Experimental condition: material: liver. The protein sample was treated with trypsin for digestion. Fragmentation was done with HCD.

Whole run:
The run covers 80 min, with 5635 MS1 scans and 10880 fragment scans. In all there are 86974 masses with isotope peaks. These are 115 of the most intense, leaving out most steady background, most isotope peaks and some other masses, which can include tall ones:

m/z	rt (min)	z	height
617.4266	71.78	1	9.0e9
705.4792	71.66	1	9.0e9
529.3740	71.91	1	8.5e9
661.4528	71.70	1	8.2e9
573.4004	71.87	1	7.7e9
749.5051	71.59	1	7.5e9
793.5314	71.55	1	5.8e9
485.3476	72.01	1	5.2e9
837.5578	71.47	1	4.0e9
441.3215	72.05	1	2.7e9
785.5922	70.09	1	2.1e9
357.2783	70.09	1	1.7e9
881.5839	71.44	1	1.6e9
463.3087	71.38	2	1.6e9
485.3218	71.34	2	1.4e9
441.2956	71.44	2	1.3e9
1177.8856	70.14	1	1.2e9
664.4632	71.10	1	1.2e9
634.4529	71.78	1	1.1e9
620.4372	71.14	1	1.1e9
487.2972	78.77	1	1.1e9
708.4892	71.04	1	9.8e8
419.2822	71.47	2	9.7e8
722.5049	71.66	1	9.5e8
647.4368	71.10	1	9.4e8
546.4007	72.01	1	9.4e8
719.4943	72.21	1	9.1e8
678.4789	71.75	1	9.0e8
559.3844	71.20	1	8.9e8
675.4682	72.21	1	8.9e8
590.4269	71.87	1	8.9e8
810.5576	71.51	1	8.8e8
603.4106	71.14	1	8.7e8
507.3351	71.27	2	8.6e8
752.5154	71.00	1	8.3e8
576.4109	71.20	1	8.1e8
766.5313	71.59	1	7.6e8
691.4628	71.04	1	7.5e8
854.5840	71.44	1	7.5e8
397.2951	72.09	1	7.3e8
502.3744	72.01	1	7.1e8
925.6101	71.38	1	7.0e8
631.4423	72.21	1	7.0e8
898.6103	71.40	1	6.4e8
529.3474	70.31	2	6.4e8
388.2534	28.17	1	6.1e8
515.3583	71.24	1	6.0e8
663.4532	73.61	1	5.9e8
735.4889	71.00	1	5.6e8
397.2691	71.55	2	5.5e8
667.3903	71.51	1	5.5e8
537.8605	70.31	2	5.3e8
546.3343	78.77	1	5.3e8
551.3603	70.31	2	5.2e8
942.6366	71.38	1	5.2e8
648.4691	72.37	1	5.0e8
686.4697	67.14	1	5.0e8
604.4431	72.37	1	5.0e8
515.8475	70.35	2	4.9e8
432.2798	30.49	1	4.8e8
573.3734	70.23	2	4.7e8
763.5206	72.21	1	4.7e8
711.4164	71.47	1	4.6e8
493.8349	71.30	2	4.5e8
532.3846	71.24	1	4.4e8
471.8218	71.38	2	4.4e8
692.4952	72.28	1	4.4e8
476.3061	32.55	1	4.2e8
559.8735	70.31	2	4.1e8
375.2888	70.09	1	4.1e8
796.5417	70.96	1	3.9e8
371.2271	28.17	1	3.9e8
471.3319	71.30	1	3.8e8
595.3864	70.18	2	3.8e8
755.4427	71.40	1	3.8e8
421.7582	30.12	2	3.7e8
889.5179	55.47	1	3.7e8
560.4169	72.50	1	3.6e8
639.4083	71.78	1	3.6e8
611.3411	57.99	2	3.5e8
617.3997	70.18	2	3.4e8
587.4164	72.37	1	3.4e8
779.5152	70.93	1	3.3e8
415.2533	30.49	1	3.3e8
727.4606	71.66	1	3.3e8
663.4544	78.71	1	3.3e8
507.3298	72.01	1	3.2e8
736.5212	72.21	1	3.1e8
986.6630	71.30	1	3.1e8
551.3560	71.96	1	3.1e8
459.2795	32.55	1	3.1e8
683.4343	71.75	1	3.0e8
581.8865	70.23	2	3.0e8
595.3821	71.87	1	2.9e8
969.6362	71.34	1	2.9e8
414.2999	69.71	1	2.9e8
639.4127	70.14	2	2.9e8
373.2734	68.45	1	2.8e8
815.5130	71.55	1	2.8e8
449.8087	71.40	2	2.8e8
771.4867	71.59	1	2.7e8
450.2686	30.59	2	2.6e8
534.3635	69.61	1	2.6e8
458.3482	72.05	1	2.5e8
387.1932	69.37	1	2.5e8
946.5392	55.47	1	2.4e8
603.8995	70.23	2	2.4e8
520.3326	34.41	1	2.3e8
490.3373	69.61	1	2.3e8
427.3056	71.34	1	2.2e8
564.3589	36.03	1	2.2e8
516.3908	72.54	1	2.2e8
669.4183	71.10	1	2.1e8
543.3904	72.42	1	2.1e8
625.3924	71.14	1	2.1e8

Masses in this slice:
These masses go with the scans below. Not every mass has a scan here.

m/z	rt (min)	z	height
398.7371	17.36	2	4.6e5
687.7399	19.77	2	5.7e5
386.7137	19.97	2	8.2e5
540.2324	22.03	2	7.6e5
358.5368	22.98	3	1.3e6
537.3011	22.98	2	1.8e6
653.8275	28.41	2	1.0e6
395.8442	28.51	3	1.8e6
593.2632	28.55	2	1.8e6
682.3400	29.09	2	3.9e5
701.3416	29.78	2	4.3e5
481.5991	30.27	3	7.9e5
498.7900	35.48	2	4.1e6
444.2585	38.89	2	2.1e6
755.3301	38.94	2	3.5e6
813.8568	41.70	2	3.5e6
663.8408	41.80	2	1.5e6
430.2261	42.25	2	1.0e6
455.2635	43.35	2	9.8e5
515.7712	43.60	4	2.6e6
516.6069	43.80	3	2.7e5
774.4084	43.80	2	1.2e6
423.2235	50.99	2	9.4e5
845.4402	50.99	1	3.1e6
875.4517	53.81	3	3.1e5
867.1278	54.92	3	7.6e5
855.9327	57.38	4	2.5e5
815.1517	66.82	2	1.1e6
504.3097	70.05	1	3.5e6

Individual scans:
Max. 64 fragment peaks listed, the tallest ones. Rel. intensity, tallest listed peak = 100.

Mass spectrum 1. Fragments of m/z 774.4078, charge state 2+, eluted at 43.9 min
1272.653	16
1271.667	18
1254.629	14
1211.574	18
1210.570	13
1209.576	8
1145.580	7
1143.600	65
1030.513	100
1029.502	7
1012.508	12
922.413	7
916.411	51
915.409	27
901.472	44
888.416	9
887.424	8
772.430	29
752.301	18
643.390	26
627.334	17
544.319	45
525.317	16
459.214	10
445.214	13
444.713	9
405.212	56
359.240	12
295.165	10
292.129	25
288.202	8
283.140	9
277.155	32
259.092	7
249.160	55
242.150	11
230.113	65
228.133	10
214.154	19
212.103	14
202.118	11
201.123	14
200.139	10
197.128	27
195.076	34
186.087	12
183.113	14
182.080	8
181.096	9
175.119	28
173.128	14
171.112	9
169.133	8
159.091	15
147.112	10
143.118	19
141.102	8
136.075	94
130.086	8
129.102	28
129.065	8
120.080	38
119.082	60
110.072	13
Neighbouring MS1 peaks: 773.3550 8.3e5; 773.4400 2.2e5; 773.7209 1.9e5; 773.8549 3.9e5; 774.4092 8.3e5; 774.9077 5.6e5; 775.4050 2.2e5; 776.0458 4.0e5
First choice: LYQIEEEVGQAIR [very strong, 99%]
Fragment annotation: 136.075 [imm. Y]; 175.119 [y1]; 186.087 [internal GQ]; 214.154 [internal QI-CO]; 242.150 [internal QI]; 249.160 [a2]; 259.092 [internal EE]; 277.155 [b2]; 288.202 [y2]; 292.129 [internal YQ]; 359.240 [y3]; 405.212 [b3]; 544.319 [y5]; 627.334 [y11-H2O(2+)]; 643.390 [y6]; 772.430 [y7]; 887.424 [b7-H2O]; 901.472 [y8]; 1012.508 [y9-H2O]; 1030.513 [y9]; 1143.600 [y10]; 1254.629 [y11-NH3]; 1271.667 [y11]

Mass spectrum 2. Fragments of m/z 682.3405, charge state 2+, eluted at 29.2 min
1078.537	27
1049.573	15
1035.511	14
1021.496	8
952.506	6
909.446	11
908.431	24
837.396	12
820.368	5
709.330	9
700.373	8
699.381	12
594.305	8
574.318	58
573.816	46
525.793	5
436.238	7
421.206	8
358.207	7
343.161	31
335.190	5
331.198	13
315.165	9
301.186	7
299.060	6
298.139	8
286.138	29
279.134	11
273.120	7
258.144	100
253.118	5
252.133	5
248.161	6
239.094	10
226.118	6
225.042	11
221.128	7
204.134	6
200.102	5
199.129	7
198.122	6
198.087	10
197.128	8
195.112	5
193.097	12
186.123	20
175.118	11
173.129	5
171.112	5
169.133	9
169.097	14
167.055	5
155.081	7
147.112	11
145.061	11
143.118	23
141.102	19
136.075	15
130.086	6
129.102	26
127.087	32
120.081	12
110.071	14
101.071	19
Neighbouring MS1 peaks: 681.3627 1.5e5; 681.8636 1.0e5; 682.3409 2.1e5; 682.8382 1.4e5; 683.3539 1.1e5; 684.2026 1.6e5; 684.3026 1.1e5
First choice: (cam)-DLGLAQDSATSTK [weak, 60%]; else D(cam)LGLAQDSATSTK [very weak, 10%]
Too few site-determining ions to place the modification firmly.
Fragment annotation for the first candidate: 101.071 [imm. Q]; 129.102 [y1-H2O]; 130.086 [y1-NH3]; 145.061 [a1]; 147.112 [y1]; 248.161 [y2]; 258.144 [a2]; 286.138 [b2]; 315.165 [a3]; 335.190 [y3]; 343.161 [b3]; 436.238 [y4]; 594.305 [y6]; 709.330 [y7]; 820.368 [y8-NH3]; 837.396 [y8]; 908.431 [y9]; 1021.496 [y10]; 1078.537 [y11]

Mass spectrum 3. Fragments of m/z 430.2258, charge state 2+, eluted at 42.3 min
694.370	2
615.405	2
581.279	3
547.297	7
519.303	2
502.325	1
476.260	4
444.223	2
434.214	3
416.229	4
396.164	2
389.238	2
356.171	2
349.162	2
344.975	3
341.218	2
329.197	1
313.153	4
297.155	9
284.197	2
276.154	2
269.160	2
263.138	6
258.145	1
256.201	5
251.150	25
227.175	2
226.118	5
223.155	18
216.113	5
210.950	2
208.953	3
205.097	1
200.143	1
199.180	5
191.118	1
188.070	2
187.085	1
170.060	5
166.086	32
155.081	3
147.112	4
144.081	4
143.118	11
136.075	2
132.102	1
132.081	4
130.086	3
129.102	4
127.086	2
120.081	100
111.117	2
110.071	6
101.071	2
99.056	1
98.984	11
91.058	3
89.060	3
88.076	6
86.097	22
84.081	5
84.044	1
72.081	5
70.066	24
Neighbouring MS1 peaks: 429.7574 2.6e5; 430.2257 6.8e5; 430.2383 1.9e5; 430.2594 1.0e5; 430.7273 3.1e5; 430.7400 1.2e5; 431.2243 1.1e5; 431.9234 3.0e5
First choice: HIPGAAFF [strong, 85%]
Fragment annotation: 70.066 [imm. P]; 86.097 [imm. L/I]; 110.071 [imm. H]; 120.081 [imm. F]; 127.086 [internal PG-CO]; 155.081 [internal PG]; 166.086 [y1]; 223.155 [a2]; 226.118 [internal PGA]; 251.150 [b2]; 297.155 [internal PGAA]; 313.153 [y2]; 444.223 [internal PGAAF]; 476.260 [b5]; 519.303 [a6]; 547.297 [b6]; 694.370 [b7]

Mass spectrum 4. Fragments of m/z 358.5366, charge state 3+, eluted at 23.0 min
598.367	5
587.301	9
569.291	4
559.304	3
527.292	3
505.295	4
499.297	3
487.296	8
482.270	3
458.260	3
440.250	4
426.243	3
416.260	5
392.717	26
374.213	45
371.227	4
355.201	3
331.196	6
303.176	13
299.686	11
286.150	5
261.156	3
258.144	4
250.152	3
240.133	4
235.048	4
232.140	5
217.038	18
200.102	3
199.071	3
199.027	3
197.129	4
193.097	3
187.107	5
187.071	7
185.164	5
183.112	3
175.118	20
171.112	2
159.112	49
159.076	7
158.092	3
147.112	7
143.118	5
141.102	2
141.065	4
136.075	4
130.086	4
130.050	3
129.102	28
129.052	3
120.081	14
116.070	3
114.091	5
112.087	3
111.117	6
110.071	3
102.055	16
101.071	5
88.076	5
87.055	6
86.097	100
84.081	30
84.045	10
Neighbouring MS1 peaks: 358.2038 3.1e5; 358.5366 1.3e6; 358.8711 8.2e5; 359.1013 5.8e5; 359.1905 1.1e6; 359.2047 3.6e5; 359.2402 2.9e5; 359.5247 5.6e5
First choice: KELSEIAQR [very strong, 99%]
Fragment annotation: 84.045 [imm. E-H2O]; 84.081 [imm. K-NH3]; 86.097 [imm. L/I]; 101.071 [imm. Q]; 102.055 [imm. E]; 112.087 [imm. R-NH3]; 158.092 [y1-NH3]; 175.118 [y1]; 240.133 [b2-H2O]; 258.144 [b2]; 286.150 [y2-NH3]; 303.176 [y2]; 371.227 [b3]; 374.213 [y3]; 440.250 [b4-H2O]; 458.260 [b4]; 487.296 [y4]; 559.304 [a5]; 569.291 [b5-H2O]; 587.301 [b5]

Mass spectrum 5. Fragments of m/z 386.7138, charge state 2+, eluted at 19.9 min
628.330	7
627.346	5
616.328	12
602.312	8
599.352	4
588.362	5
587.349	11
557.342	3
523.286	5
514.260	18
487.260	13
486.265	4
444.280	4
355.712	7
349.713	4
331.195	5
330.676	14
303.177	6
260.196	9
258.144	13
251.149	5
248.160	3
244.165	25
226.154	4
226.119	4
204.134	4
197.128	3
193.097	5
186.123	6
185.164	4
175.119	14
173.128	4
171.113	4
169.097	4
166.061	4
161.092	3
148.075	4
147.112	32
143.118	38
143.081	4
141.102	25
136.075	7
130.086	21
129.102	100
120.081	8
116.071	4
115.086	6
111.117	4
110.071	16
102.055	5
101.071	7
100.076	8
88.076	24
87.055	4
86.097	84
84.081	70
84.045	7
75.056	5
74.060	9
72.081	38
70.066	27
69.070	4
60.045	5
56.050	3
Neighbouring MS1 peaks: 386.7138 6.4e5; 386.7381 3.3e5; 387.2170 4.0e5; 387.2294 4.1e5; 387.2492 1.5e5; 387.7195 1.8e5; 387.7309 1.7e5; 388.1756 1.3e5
First choice: (cam)-VGDLSPK [moderate, 75%]
Fragment annotation: 60.045 [imm. S]; 70.066 [imm. P]; 72.081 [imm. V]; 84.081 [imm. K-NH3]; 86.097 [imm. L/I]; 129.102 [a1]; 130.086 [y1-NH3]; 147.112 [y1]; 186.123 [a2]; 226.154 [y2-H2O]; 244.165 [y2]; 331.195 [y3]; 444.280 [y4]; 616.328 [y6]

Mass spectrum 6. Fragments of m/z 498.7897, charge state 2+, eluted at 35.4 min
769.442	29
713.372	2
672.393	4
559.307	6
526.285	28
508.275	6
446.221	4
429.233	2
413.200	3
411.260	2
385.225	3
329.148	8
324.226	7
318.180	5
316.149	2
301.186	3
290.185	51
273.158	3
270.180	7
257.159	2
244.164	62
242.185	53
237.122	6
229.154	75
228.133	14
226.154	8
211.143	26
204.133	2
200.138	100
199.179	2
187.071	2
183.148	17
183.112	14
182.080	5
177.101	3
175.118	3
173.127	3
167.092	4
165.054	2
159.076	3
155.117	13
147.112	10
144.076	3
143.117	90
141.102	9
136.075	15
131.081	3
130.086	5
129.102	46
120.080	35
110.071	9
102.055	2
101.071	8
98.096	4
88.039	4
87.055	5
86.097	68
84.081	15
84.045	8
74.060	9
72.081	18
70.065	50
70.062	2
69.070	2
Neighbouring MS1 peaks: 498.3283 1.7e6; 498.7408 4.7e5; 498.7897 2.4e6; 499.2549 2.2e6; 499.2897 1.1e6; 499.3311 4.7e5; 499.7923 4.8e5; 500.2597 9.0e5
First choice: NIPLISDPK [very strong, 99%]
Fragment annotation: 70.065 [imm. P]; 84.081 [imm. K-NH3]; 86.097 [imm. L/I]; 87.055 [a1]; 88.039 [imm. D]; 129.102 [y1-H2O]; 130.086 [y1-NH3]; 147.112 [y1]; 200.138 [a2]; 226.154 [y2-H2O]; 228.133 [b2]; 244.164 [y2]; 316.149 [internal ISD]; 324.226 [internal IPL]; 385.225 [y7(2+)]; 411.260 [internal PLIS]; 413.200 [internal ISDP]; 429.233 [internal LISD]; 446.221 [y4]; 526.285 [internal PLISD]; 559.307 [y5]; 672.393 [y6]; 769.442 [y7]

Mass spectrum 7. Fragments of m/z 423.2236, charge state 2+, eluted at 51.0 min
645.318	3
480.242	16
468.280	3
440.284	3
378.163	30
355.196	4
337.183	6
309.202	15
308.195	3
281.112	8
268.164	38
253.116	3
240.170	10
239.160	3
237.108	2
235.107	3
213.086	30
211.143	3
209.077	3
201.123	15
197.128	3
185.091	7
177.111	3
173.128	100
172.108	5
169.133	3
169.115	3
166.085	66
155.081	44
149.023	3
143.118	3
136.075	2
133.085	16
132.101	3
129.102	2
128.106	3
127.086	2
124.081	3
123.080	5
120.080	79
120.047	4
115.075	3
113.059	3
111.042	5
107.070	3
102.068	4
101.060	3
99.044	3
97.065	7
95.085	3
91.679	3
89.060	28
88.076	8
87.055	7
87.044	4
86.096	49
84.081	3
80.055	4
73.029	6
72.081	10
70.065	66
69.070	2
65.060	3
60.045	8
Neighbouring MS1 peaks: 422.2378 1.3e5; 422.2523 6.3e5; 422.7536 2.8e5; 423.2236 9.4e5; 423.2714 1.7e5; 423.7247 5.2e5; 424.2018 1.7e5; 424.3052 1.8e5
First choice: SLPGLPDF [strong, 95%]
Fragment annotation: 60.045 [a1]; 70.065 [imm. P]; 86.096 [imm. L/I]; 120.080 [imm. F]; 127.086 [internal PG-CO]; 155.081 [internal PG]; 166.085 [y1]; 173.128 [a2]; 185.091 [internal PD-CO]; 201.123 [b2]; 211.143 [internal LP]; 213.086 [internal PD]; 268.164 [internal LPG]; 281.112 [y2]; 337.183 [b4-H2O]; 355.196 [b4]; 378.163 [y3]; 440.284 [a5]; 468.280 [b5]; 480.242 [internal PGLPD]; 645.318 [y6]

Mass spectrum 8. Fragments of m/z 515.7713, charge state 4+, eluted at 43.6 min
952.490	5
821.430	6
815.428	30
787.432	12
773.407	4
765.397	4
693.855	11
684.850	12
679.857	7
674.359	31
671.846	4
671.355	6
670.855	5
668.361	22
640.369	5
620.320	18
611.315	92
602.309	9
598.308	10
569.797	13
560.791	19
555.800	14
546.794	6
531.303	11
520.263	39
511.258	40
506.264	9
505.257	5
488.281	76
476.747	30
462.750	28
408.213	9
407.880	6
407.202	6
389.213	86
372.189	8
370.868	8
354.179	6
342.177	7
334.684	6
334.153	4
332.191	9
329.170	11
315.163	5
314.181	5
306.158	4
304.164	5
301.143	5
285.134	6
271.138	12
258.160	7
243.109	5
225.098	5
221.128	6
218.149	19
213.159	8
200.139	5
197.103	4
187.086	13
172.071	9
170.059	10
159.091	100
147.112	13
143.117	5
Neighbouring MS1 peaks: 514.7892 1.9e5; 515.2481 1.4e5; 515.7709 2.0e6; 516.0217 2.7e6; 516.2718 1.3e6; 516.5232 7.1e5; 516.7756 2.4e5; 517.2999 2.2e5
First choice: (cam)-GRFLHFHSVTFWVGNAK [weak, 45%]; else GRFLH(cam)FHSVTFWVGNAK [very weak, 10%]
Too few site-determining ions to place the modification firmly.
Fragment annotation for the first candidate: 147.112 [y1]; 159.091 [imm. W]; 172.071 [internal GN]; 197.103 [internal HS-CO]; 200.139 [y2-H2O]; 218.149 [y2]; 225.098 [internal HS]; 243.109 [internal GNA]; 271.138 [internal VGN]; 285.134 [internal HF]; 306.158 [internal FW-CO]; 314.181 [y3-H2O]; 315.163 [y3-NH3]; 329.170 [y6-NH3(2+)]; 332.191 [y3]; 334.153 [internal FW]; 334.684 [b5(2+)]; 342.177 [internal VGNA]; 372.189 [y4-NH3]; 389.213 [y4]; 476.747 [b7(2+)]; 488.281 [y5]; 520.263 [b8(2+)]; 531.303 [b4]; 560.791 [b9-H2O(2+)]; 569.797 [b9(2+)]; 611.315 [b10-H2O(2+)]; 620.320 [b10(2+)]; 640.369 [a5]; 668.361 [b5]; 674.359 [y6]; 684.850 [b11-H2O(2+)]; 693.855 [b11(2+)]; 787.432 [a6]; 815.428 [b6]; 821.430 [y7]; 952.490 [b7]

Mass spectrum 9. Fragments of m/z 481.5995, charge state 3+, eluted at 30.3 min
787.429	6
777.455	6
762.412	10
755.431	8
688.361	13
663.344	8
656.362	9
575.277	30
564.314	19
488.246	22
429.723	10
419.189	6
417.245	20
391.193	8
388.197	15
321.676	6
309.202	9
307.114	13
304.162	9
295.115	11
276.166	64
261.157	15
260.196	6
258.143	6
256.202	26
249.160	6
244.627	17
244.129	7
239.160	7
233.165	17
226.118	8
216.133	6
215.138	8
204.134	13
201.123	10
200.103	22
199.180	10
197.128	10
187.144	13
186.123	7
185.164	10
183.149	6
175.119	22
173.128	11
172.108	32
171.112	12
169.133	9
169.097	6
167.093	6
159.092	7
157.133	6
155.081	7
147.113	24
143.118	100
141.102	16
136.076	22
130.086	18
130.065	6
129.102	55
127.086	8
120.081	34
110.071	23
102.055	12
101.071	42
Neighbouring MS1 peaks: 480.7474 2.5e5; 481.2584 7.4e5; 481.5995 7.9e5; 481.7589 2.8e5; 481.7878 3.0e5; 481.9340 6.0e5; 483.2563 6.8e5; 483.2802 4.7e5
First choice: (cam)-LIDKEVISPDTR [strong, 85%]
Fragment annotation: 102.055 [imm. E]; 143.118 [a1]; 171.112 [b1]; 175.119 [y1]; 244.627 [y4(2+)]; 256.202 [a2]; 276.166 [y2]; 391.193 [y3]; 488.246 [y4]; 575.277 [y5]; 656.362 [b5]; 688.361 [y6]; 755.431 [b6]; 787.429 [y7]

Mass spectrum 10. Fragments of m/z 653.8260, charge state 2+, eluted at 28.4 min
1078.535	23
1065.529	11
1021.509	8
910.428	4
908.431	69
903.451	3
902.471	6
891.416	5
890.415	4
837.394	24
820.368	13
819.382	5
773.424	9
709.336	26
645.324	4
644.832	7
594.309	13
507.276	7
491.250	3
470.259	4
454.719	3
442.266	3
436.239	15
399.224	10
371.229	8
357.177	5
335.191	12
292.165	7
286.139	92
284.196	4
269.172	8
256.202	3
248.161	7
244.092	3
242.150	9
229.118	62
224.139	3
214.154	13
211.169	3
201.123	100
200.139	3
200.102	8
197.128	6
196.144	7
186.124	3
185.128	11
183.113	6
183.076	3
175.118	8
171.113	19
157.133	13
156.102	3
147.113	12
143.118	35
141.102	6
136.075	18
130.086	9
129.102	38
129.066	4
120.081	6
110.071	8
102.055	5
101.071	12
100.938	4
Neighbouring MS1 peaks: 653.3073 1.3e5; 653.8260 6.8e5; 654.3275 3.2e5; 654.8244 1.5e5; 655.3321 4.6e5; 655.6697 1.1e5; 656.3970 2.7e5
First choice: DLGLAQDSATSTK [very strong, 99%]
Fragment annotation: 101.071 [imm. Q]; 129.102 [y1-H2O]; 130.086 [y1-NH3]; 143.118 [internal LG-CO]; 147.113 [y1]; 157.133 [internal LA-CO]; 171.113 [internal LG]; 185.128 [internal LA]; 200.102 [internal AQ]; 201.123 [a2]; 229.118 [b2]; 242.150 [internal GLA]; 244.092 [internal QD]; 248.161 [y2]; 284.196 [internal LGL]; 286.139 [b3]; 335.191 [y3]; 371.229 [a4]; 399.224 [b4]; 436.239 [y4]; 442.266 [a5]; 454.719 [y9(2+)]; 470.259 [b5]; 507.276 [y5]; 594.309 [y6]; 709.336 [y7]; 819.382 [y8-H2O]; 820.368 [y8-NH3]; 837.394 [y8]; 890.415 [y9-H2O]; 908.431 [y9]; 1021.509 [y10]; 1078.535 [y11]

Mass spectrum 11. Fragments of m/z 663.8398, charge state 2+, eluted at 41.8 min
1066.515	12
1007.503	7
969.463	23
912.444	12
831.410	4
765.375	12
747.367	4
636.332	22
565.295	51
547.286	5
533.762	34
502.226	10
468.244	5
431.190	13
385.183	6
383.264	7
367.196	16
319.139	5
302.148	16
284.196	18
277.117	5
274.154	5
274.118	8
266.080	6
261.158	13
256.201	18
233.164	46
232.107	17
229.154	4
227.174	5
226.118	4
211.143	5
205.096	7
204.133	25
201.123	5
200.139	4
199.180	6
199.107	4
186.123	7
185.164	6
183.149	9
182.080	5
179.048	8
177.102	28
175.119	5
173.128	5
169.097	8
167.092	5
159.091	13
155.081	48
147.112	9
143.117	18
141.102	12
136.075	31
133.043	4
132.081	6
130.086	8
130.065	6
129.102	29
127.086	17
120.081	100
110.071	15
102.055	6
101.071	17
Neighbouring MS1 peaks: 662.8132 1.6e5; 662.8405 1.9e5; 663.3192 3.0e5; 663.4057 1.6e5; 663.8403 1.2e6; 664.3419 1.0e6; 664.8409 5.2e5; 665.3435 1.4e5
First choice: no reliable match

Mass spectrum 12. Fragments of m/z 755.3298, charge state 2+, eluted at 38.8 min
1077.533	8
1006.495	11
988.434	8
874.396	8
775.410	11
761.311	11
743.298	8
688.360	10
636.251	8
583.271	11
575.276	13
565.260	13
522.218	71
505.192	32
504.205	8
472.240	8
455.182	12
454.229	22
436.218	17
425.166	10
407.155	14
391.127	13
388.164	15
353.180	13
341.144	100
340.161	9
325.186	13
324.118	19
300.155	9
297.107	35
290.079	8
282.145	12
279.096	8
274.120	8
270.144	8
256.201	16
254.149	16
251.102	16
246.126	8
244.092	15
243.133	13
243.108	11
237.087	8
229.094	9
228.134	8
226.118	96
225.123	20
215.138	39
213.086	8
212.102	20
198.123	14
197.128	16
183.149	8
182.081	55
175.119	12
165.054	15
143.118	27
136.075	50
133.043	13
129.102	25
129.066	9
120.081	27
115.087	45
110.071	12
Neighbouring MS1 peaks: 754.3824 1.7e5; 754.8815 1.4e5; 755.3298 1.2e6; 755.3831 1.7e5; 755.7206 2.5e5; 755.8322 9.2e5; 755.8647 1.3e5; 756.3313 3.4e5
First choice: ELGATEC(cam)INPQDY [very strong, 99%]
Fragment annotation: 133.043 [imm. C(cam)]; 136.075 [imm. Y]; 182.081 [y1]; 215.138 [a2]; 225.123 [b2-H2O]; 243.133 [b2]; 279.096 [y2-H2O]; 282.145 [b3-H2O]; 297.107 [y2]; 300.155 [b3]; 325.186 [internal INP]; 340.161 [internal NPQ]; 341.144 [internal PQD]; 353.180 [b4-H2O]; 388.164 [internal C(cam)IN]; 391.127 [internal TEC(cam)]; 407.155 [y3-H2O]; 425.166 [y3]; 454.229 [b5-H2O]; 472.240 [b5]; 504.205 [y4-H2O]; 505.192 [y4-NH3]; 522.218 [y4]; 583.271 [b6-H2O]; 743.298 [b7-H2O]; 761.311 [b7]; 874.396 [b8]; 988.434 [b9]

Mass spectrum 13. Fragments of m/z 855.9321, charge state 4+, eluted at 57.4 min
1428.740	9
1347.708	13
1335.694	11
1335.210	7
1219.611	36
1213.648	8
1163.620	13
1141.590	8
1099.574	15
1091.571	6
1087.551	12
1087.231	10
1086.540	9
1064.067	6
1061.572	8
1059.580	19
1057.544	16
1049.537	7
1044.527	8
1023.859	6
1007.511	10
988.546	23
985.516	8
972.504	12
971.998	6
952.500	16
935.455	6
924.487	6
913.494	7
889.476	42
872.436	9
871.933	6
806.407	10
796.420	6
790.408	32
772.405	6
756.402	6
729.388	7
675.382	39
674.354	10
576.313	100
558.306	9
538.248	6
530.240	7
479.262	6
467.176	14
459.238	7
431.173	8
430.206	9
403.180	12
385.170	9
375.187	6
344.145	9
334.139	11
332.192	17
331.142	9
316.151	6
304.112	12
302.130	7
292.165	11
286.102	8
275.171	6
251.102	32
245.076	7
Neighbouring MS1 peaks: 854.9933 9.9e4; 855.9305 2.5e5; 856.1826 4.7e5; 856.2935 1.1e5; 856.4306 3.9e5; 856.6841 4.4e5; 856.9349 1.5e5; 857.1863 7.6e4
First choice: YSTDVSVDEVKALASLMTYKC(cam)AVVDVPFGGAK [very strong, 99%]
Fragment annotation: 245.076 [internal DE]; 251.102 [b2]; 275.171 [y3]; 286.102 [internal STD-H2O]; 292.165 [internal YK]; 304.112 [internal STD]; 316.151 [internal TDV]; 331.142 [internal C(cam)AV]; 332.192 [y4]; 334.139 [b3-H2O]; 344.145 [internal VDE]; 403.180 [internal STDV]; 430.206 [internal PFGGA]; 459.238 [internal KC(cam)AV]; 467.176 [b4]; 479.262 [y5]; 576.313 [y6]; 674.354 [y13(2+)]; 675.382 [y7]; 772.405 [y8-H2O]; 790.408 [y8]; 806.407 [y15(2+)]; 871.933 [y16(2+)]; 872.436 [y16(2+) isotope]; 889.476 [y9]; 952.500 [y27(3+)]; 971.998 [y18(2+)]; 972.504 [y18(2+) isotope]; 985.516 [y28(3+)]; 988.546 [y10]; 1007.511 [y19(2+)]; 1023.859 [y29(3+)]; 1057.544 [y30(3+)]; 1059.580 [y11]; 1086.540 [y31(3+)]; 1099.574 [y21(2+)]; 1163.620 [y22(2+)]; 1219.611 [y12]; 1347.708 [y13]

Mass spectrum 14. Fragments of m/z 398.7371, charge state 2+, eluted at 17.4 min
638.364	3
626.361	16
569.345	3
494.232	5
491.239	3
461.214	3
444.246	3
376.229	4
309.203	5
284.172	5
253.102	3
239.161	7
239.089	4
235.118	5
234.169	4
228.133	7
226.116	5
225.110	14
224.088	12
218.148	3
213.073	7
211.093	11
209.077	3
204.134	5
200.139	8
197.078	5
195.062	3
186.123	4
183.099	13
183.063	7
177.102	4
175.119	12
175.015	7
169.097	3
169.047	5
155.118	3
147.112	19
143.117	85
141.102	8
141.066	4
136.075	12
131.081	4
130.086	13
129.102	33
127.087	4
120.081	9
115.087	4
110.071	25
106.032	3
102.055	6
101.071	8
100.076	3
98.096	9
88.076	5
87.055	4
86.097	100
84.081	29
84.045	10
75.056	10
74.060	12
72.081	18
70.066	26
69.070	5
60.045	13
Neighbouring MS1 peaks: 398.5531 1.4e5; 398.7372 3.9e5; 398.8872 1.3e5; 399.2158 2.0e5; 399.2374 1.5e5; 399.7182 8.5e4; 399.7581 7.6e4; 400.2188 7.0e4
First choice: (cam)-IGALTHK [weak, 40%]
Fragment annotation: 74.060 [imm. T]; 84.081 [imm. K-NH3]; 86.097 [imm. L/I]; 110.071 [imm. H]; 129.102 [y1-H2O]; 130.086 [y1-NH3]; 143.117 [a1]; 147.112 [y1]; 200.139 [a2]; 228.133 [b2]; 284.172 [y2]; 569.345 [y5]; 626.361 [y6]

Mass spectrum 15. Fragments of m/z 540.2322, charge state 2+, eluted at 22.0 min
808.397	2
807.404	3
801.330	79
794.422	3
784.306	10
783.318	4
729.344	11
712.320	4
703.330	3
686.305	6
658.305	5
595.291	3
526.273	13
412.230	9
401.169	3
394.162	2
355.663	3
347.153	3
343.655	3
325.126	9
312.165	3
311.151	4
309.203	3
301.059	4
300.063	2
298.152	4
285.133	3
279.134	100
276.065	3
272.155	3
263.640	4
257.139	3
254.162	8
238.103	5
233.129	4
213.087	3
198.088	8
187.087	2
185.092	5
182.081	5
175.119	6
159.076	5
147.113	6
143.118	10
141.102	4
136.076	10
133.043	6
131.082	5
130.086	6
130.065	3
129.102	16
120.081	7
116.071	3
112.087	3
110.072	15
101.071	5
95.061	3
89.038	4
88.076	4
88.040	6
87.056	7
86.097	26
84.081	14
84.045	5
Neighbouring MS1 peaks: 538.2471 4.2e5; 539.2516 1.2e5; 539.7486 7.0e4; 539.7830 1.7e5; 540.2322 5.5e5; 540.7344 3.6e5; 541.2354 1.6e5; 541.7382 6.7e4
First choice: RPSANC(cam)DPY [very strong, 99%]
Fragment annotation: 87.056 [imm. N]; 88.040 [imm. D]; 112.087 [imm. R-NH3]; 131.082 [internal SA-CO]; 133.043 [imm. C(cam)]; 136.076 [imm. Y]; 159.076 [internal SA]; 182.081 [y1]; 185.092 [internal PS]; 213.087 [internal DP]; 254.162 [b2]; 263.640 [b5(2+)]; 276.065 [internal C(cam)D]; 279.134 [y2]; 343.655 [b6(2+)]; 394.162 [y3]; 401.169 [b7(2+)]; 412.230 [b4]; 526.273 [b5]; 658.305 [a6]; 686.305 [b6]; 783.318 [b7-H2O]; 784.306 [b7-NH3]; 801.330 [b7]

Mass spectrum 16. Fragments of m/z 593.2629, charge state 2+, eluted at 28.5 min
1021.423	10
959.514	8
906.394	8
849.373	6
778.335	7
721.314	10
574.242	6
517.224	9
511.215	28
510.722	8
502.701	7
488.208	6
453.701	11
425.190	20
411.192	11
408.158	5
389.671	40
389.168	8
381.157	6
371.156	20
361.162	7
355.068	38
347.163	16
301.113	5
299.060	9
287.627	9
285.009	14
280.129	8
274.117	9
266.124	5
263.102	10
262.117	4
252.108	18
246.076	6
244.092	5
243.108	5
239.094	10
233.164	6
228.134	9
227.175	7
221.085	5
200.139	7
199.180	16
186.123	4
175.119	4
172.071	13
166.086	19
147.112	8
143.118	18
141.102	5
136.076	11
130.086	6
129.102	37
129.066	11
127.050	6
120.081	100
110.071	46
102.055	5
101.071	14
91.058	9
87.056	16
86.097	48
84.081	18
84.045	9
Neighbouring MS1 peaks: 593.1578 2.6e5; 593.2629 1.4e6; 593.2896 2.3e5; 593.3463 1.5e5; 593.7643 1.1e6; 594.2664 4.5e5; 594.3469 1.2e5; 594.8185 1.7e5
First choice: HNHQGFGAGNF [very strong, 99%]
Fragment annotation: 84.045 [imm. Q-NH3]; 87.056 [imm. N]; 101.071 [imm. Q]; 110.071 [imm. H]; 120.081 [imm. F]; 129.066 [internal GA]; 166.086 [y1]; 172.071 [internal GN]; 243.108 [internal AGN]; 252.108 [b2]; 262.117 [y2-H2O]; 263.102 [y2-NH3]; 266.124 [internal HQ]; 280.129 [y2]; 287.627 [b5(2+)]; 361.162 [b6(2+)]; 371.156 [b3-H2O]; 381.157 [b7-NH3(2+)]; 389.168 [b3]; 389.671 [b7(2+)]; 425.190 [b8(2+)]; 453.701 [b9(2+)]; 510.722 [b10(2+)]; 517.224 [b4]; 574.242 [b5]; 721.314 [b6]; 778.335 [b7]; 849.373 [b8]; 906.394 [b9]

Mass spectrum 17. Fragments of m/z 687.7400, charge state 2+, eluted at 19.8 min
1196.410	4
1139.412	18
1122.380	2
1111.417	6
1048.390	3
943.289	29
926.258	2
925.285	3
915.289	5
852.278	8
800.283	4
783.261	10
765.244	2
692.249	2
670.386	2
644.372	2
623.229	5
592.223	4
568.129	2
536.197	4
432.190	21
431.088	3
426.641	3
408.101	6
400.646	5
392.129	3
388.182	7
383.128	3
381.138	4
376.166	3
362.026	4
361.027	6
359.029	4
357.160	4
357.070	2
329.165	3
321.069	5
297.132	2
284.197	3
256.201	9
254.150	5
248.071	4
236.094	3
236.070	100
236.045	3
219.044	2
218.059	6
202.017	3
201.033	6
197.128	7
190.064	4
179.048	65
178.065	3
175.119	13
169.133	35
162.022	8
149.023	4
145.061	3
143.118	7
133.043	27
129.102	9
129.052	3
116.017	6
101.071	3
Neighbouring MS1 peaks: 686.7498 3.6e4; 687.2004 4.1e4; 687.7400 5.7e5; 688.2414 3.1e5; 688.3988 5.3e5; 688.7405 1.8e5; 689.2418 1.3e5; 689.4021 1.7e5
First choice: KSC(cam)C(cam)SC(cam)C(cam)PVGC(cam) [very strong, 99%]
Fragment annotation: 133.043 [imm. C(cam)]; 169.133 [internal PV-CO]; 179.048 [y1]; 197.128 [internal PV]; 218.059 [y2-H2O]; 236.070 [y2]; 248.071 [internal SC(cam)]; 254.150 [internal PVG]; 321.069 [internal C(cam)C(cam)]; 357.160 [internal C(cam)PV]; 376.166 [b3]; 383.128 [b6-H2O(2+)]; 392.129 [b6(2+)]; 408.101 [internal SC(cam)C(cam)]; 432.190 [y4]; 536.197 [b4]; 568.129 [internal C(cam)C(cam)SC(cam)]; 592.223 [y5]; 623.229 [b5]; 765.244 [b6-H2O]; 783.261 [b6]; 915.289 [a7]; 925.285 [b7-H2O]; 926.258 [b7-NH3]; 943.289 [b7]; 1111.417 [a9]; 1122.380 [b9-NH3]; 1139.412 [b9]

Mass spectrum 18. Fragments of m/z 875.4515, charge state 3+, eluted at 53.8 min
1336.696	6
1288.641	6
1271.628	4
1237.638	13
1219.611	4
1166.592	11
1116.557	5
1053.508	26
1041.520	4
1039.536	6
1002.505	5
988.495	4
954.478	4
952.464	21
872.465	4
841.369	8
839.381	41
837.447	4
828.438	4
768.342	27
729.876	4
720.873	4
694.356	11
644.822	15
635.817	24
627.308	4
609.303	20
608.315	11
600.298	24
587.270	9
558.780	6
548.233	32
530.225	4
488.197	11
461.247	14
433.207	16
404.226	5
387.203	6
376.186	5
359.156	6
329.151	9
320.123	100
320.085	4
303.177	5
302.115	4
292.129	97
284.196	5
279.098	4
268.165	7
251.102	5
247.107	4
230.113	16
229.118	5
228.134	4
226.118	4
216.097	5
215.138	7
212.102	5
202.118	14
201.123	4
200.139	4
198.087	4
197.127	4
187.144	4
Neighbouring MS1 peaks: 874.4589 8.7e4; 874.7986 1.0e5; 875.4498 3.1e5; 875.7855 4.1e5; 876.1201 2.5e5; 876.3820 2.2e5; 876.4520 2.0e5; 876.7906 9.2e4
First choice: (cam)-TAEEVKSTVNTAVALTLAC(cam)FGTQR [moderate, 70%]
Fragment annotation: 187.144 [internal LT-CO]; 197.127 [internal LT-H2O]; 198.087 [internal NT-H2O]; 201.123 [internal TV]; 202.118 [a2]; 212.102 [b2-H2O]; 215.138 [internal LT]; 216.097 [internal NT]; 229.118 [internal EV]; 230.113 [b2]; 284.196 [internal VAL]; 303.177 [y2]; 359.156 [b3]; 387.203 [y3-NH3]; 404.226 [y3]; 461.247 [y4]; 488.197 [b4]; 558.780 [b10(2+)]; 587.270 [b5]; 600.298 [b11-H2O(2+)]; 608.315 [y5]; 609.303 [b11(2+)]; 635.817 [b12-H2O(2+)]; 644.822 [b12(2+)]; 694.356 [b13(2+)]; 720.873 [b14-H2O(2+)]; 729.876 [b14(2+)]; 768.342 [y6]; 828.438 [b16-NH3(2+)]; 839.381 [y7]; 952.464 [y8]; 1002.505 [b9]; 1053.508 [y9]; 1116.557 [b10]; 1166.592 [y10]; 1219.611 [y11-H2O]; 1237.638 [y11]; 1288.641 [b12]; 1336.696 [y12]

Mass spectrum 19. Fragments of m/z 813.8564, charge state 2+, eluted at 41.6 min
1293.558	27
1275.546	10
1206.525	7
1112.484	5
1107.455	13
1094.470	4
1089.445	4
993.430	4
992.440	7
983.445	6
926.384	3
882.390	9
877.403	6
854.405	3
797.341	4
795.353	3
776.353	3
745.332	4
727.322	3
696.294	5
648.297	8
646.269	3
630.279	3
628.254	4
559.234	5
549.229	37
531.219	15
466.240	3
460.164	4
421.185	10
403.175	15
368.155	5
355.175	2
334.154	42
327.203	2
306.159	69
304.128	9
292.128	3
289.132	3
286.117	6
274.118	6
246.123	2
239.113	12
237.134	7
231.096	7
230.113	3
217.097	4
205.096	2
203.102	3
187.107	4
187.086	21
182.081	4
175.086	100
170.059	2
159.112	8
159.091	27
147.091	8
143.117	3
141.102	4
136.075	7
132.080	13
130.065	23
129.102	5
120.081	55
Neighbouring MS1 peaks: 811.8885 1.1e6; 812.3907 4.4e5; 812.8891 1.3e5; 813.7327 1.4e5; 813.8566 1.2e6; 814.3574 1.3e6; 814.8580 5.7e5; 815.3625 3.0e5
First choice: FWSVDDTQVHTEY [very strong, 99%]
Fragment annotation: 120.081 [imm. F]; 136.075 [imm. Y]; 159.091 [imm. W]; 159.112 [internal SV-CO]; 182.081 [y1]; 187.107 [internal SV]; 203.102 [internal TE-CO]; 230.113 [internal TQ]; 231.096 [internal TE]; 237.134 [internal VH]; 239.113 [internal HT]; 246.123 [internal WS-CO]; 274.118 [internal WS]; 306.159 [a2]; 334.154 [b2]; 368.155 [internal HTE]; 403.175 [b3-H2O]; 421.185 [b3]; 460.164 [internal DDTQ]; 466.240 [internal TQVH]; 531.219 [y4-H2O]; 549.229 [y4]; 648.297 [y5]; 776.353 [y6]; 877.403 [y7]; 1089.445 [y9-H2O]; 1107.455 [y9]; 1206.525 [y10]; 1275.546 [y11-H2O]; 1293.558 [y11]

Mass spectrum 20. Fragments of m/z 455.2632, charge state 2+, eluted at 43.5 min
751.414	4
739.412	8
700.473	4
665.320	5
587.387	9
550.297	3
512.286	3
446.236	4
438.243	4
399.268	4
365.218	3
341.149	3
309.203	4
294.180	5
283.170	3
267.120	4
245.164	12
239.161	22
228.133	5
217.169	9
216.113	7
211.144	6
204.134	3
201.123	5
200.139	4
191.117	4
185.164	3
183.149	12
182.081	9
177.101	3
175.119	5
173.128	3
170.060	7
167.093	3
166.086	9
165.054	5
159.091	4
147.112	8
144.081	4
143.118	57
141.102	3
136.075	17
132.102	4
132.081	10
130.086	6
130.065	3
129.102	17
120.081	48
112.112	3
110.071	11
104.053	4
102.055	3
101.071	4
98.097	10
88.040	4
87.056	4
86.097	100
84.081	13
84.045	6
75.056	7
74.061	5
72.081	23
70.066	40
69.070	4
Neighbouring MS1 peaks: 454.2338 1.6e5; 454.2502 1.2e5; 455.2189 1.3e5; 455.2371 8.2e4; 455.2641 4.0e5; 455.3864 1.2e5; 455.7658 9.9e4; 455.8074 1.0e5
First choice: (cam)-IGGIFAFK [moderate, 70%]
Fragment annotation: 84.081 [imm. K-NH3]; 86.097 [imm. L/I]; 120.081 [imm. F]; 129.102 [y1-H2O]; 130.086 [y1-NH3]; 143.118 [a1]; 147.112 [y1]; 200.139 [a2]; 228.133 [b2]; 294.180 [y2]; 365.218 [y3]; 512.286 [y4]; 739.412 [y7]

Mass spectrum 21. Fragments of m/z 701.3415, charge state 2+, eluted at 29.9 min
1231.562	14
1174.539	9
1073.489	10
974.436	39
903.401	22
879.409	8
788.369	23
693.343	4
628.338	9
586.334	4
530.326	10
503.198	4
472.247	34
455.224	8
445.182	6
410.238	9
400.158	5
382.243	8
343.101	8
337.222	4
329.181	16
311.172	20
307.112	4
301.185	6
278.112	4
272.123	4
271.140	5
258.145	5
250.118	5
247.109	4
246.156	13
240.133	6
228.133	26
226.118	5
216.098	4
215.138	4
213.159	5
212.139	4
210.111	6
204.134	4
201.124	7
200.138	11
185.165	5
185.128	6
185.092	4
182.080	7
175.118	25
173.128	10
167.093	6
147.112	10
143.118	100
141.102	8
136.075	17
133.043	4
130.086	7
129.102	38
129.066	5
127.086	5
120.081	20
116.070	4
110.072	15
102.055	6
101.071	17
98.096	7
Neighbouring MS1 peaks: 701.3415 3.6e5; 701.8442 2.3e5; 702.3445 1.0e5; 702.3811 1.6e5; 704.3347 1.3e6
First choice: (cam)-LGTVADC(cam)GVPEAR [strong, 85%]
Fragment annotation: 102.055 [imm. E]; 133.043 [imm. C(cam)]; 143.118 [a1]; 173.128 [internal TV-CO]; 175.118 [y1]; 200.138 [a2]; 201.124 [internal TV]; 228.133 [b2]; 240.133 [internal GTV-H2O]; 246.156 [y2]; 258.145 [internal GTV]; 301.185 [a3]; 311.172 [b3-H2O]; 329.181 [b3]; 410.238 [b4-H2O]; 455.224 [y4-NH3]; 472.247 [y4]; 628.338 [y6]; 788.369 [y7]; 903.401 [y8]; 974.436 [y9]; 1073.489 [y10]; 1174.539 [y11]; 1231.562 [y12]

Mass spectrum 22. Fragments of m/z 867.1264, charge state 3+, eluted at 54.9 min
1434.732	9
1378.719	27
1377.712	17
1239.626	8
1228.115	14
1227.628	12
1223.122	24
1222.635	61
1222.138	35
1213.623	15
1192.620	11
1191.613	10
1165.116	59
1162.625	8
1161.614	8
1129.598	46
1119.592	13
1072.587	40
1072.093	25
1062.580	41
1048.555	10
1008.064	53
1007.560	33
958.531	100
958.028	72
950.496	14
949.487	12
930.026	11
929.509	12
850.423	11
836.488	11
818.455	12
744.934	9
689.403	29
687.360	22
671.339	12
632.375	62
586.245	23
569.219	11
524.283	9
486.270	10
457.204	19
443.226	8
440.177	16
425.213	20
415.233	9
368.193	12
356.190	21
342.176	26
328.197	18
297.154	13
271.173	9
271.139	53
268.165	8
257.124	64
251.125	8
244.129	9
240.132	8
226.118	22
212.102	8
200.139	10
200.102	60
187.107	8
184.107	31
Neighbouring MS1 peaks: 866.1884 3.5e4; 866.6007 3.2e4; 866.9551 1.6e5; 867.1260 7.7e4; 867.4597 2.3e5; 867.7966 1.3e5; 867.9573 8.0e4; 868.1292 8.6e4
First choice: (cam)-VNADEVGGEALGRLLVVYPWTQR [moderate, 65%]
Fragment annotation: 271.139 [b2]; 342.176 [b3]; 440.177 [b4-NH3]; 457.204 [b4]; 569.219 [b5-NH3]; 586.245 [b5]; 687.360 [y5]; 836.488 [y14(2+)]; 850.423 [y6]; 949.487 [y7]; 950.496 [y7 isotope]; 958.028 [y17(2+)]; 958.531 [y17(2+) isotope]; 1007.560 [y18(2+)]; 1008.064 [y18(2+) isotope]; 1048.555 [y8]; 1072.093 [y19(2+)]; 1072.587 [y19(2+) isotope]; 1129.598 [y20(2+)]; 1165.116 [y21(2+)]; 1213.623 [y22-NH3(2+)]; 1222.138 [y22(2+)]; 1222.635 [y22(2+) isotope]

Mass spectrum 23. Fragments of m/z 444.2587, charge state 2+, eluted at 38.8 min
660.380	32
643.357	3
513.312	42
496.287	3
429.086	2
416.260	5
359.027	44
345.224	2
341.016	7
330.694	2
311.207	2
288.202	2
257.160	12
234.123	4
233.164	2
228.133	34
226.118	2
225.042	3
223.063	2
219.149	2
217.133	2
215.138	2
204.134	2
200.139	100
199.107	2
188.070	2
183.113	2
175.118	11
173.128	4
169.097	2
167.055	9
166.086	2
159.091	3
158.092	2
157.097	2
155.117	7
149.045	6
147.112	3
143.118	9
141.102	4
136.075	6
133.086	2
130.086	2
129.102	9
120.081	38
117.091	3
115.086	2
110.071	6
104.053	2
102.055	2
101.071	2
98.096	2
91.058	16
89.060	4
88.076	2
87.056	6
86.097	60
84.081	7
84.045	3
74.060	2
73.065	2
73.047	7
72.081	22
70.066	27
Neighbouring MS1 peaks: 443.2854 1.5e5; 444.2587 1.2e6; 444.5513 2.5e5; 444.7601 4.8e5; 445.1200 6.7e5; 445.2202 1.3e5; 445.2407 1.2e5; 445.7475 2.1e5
First choice: (cam)-GLFPAGIR [moderate, 70%]
Fragment annotation: 70.066 [imm. P]; 86.097 [imm. L/I]; 87.056 [a1]; 120.081 [imm. F]; 141.102 [internal PA-CO]; 158.092 [y1-NH3]; 169.097 [internal PA]; 175.118 [y1]; 200.139 [a2]; 226.118 [internal PAG]; 228.133 [b2]; 257.160 [y5(2+)]; 288.202 [y2]; 330.694 [y6(2+)]; 345.224 [y3]; 416.260 [y4]; 496.287 [y5-NH3]; 513.312 [y5]; 643.357 [y6-NH3]; 660.380 [y6]

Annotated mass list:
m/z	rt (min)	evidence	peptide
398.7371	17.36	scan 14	(cam)-IGALTHK (only a guess)
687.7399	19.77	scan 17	KSC(cam)C(cam)SC(cam)C(cam)PVGC(cam)
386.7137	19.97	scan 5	(cam)-VGDLSPK (uncertain)
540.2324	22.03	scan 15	RPSANC(cam)DPY
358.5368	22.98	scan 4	KELSEIAQR
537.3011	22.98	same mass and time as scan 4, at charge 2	KELSEIAQR
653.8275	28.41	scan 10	DLGLAQDSATSTK
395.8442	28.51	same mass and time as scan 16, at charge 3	HNHQGFGAGNF
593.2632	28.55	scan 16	HNHQGFGAGNF
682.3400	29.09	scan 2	(cam)-DLGLAQDSATSTK (uncertain)
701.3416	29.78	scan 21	(cam)-LGTVADC(cam)GVPEAR
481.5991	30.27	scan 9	(cam)-LIDKEVISPDTR
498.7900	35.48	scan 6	NIPLISDPK
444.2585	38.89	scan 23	(cam)-GLFPAGIR (uncertain)
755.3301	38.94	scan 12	ELGATEC(cam)INPQDY
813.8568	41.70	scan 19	FWSVDDTQVHTEY
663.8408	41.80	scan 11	unknown
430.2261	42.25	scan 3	HIPGAAFF
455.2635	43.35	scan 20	(cam)-IGGIFAFK (uncertain)
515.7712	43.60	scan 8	(cam)-GRFLHFHSVTFWVGNAK (only a guess)
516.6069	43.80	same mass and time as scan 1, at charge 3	LYQIEEEVGQAIR
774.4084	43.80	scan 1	LYQIEEEVGQAIR
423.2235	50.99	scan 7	SLPGLPDF
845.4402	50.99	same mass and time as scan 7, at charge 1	SLPGLPDF
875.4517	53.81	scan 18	(cam)-TAEEVKSTVNTAVALTLAC(cam)FGTQR (uncertain)
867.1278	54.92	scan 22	(cam)-VNADEVGGEALGRLLVVYPWTQR (uncertain)
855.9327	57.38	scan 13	YSTDVSVDEVKALASLMTYKC(cam)AVVDVPFGGAK
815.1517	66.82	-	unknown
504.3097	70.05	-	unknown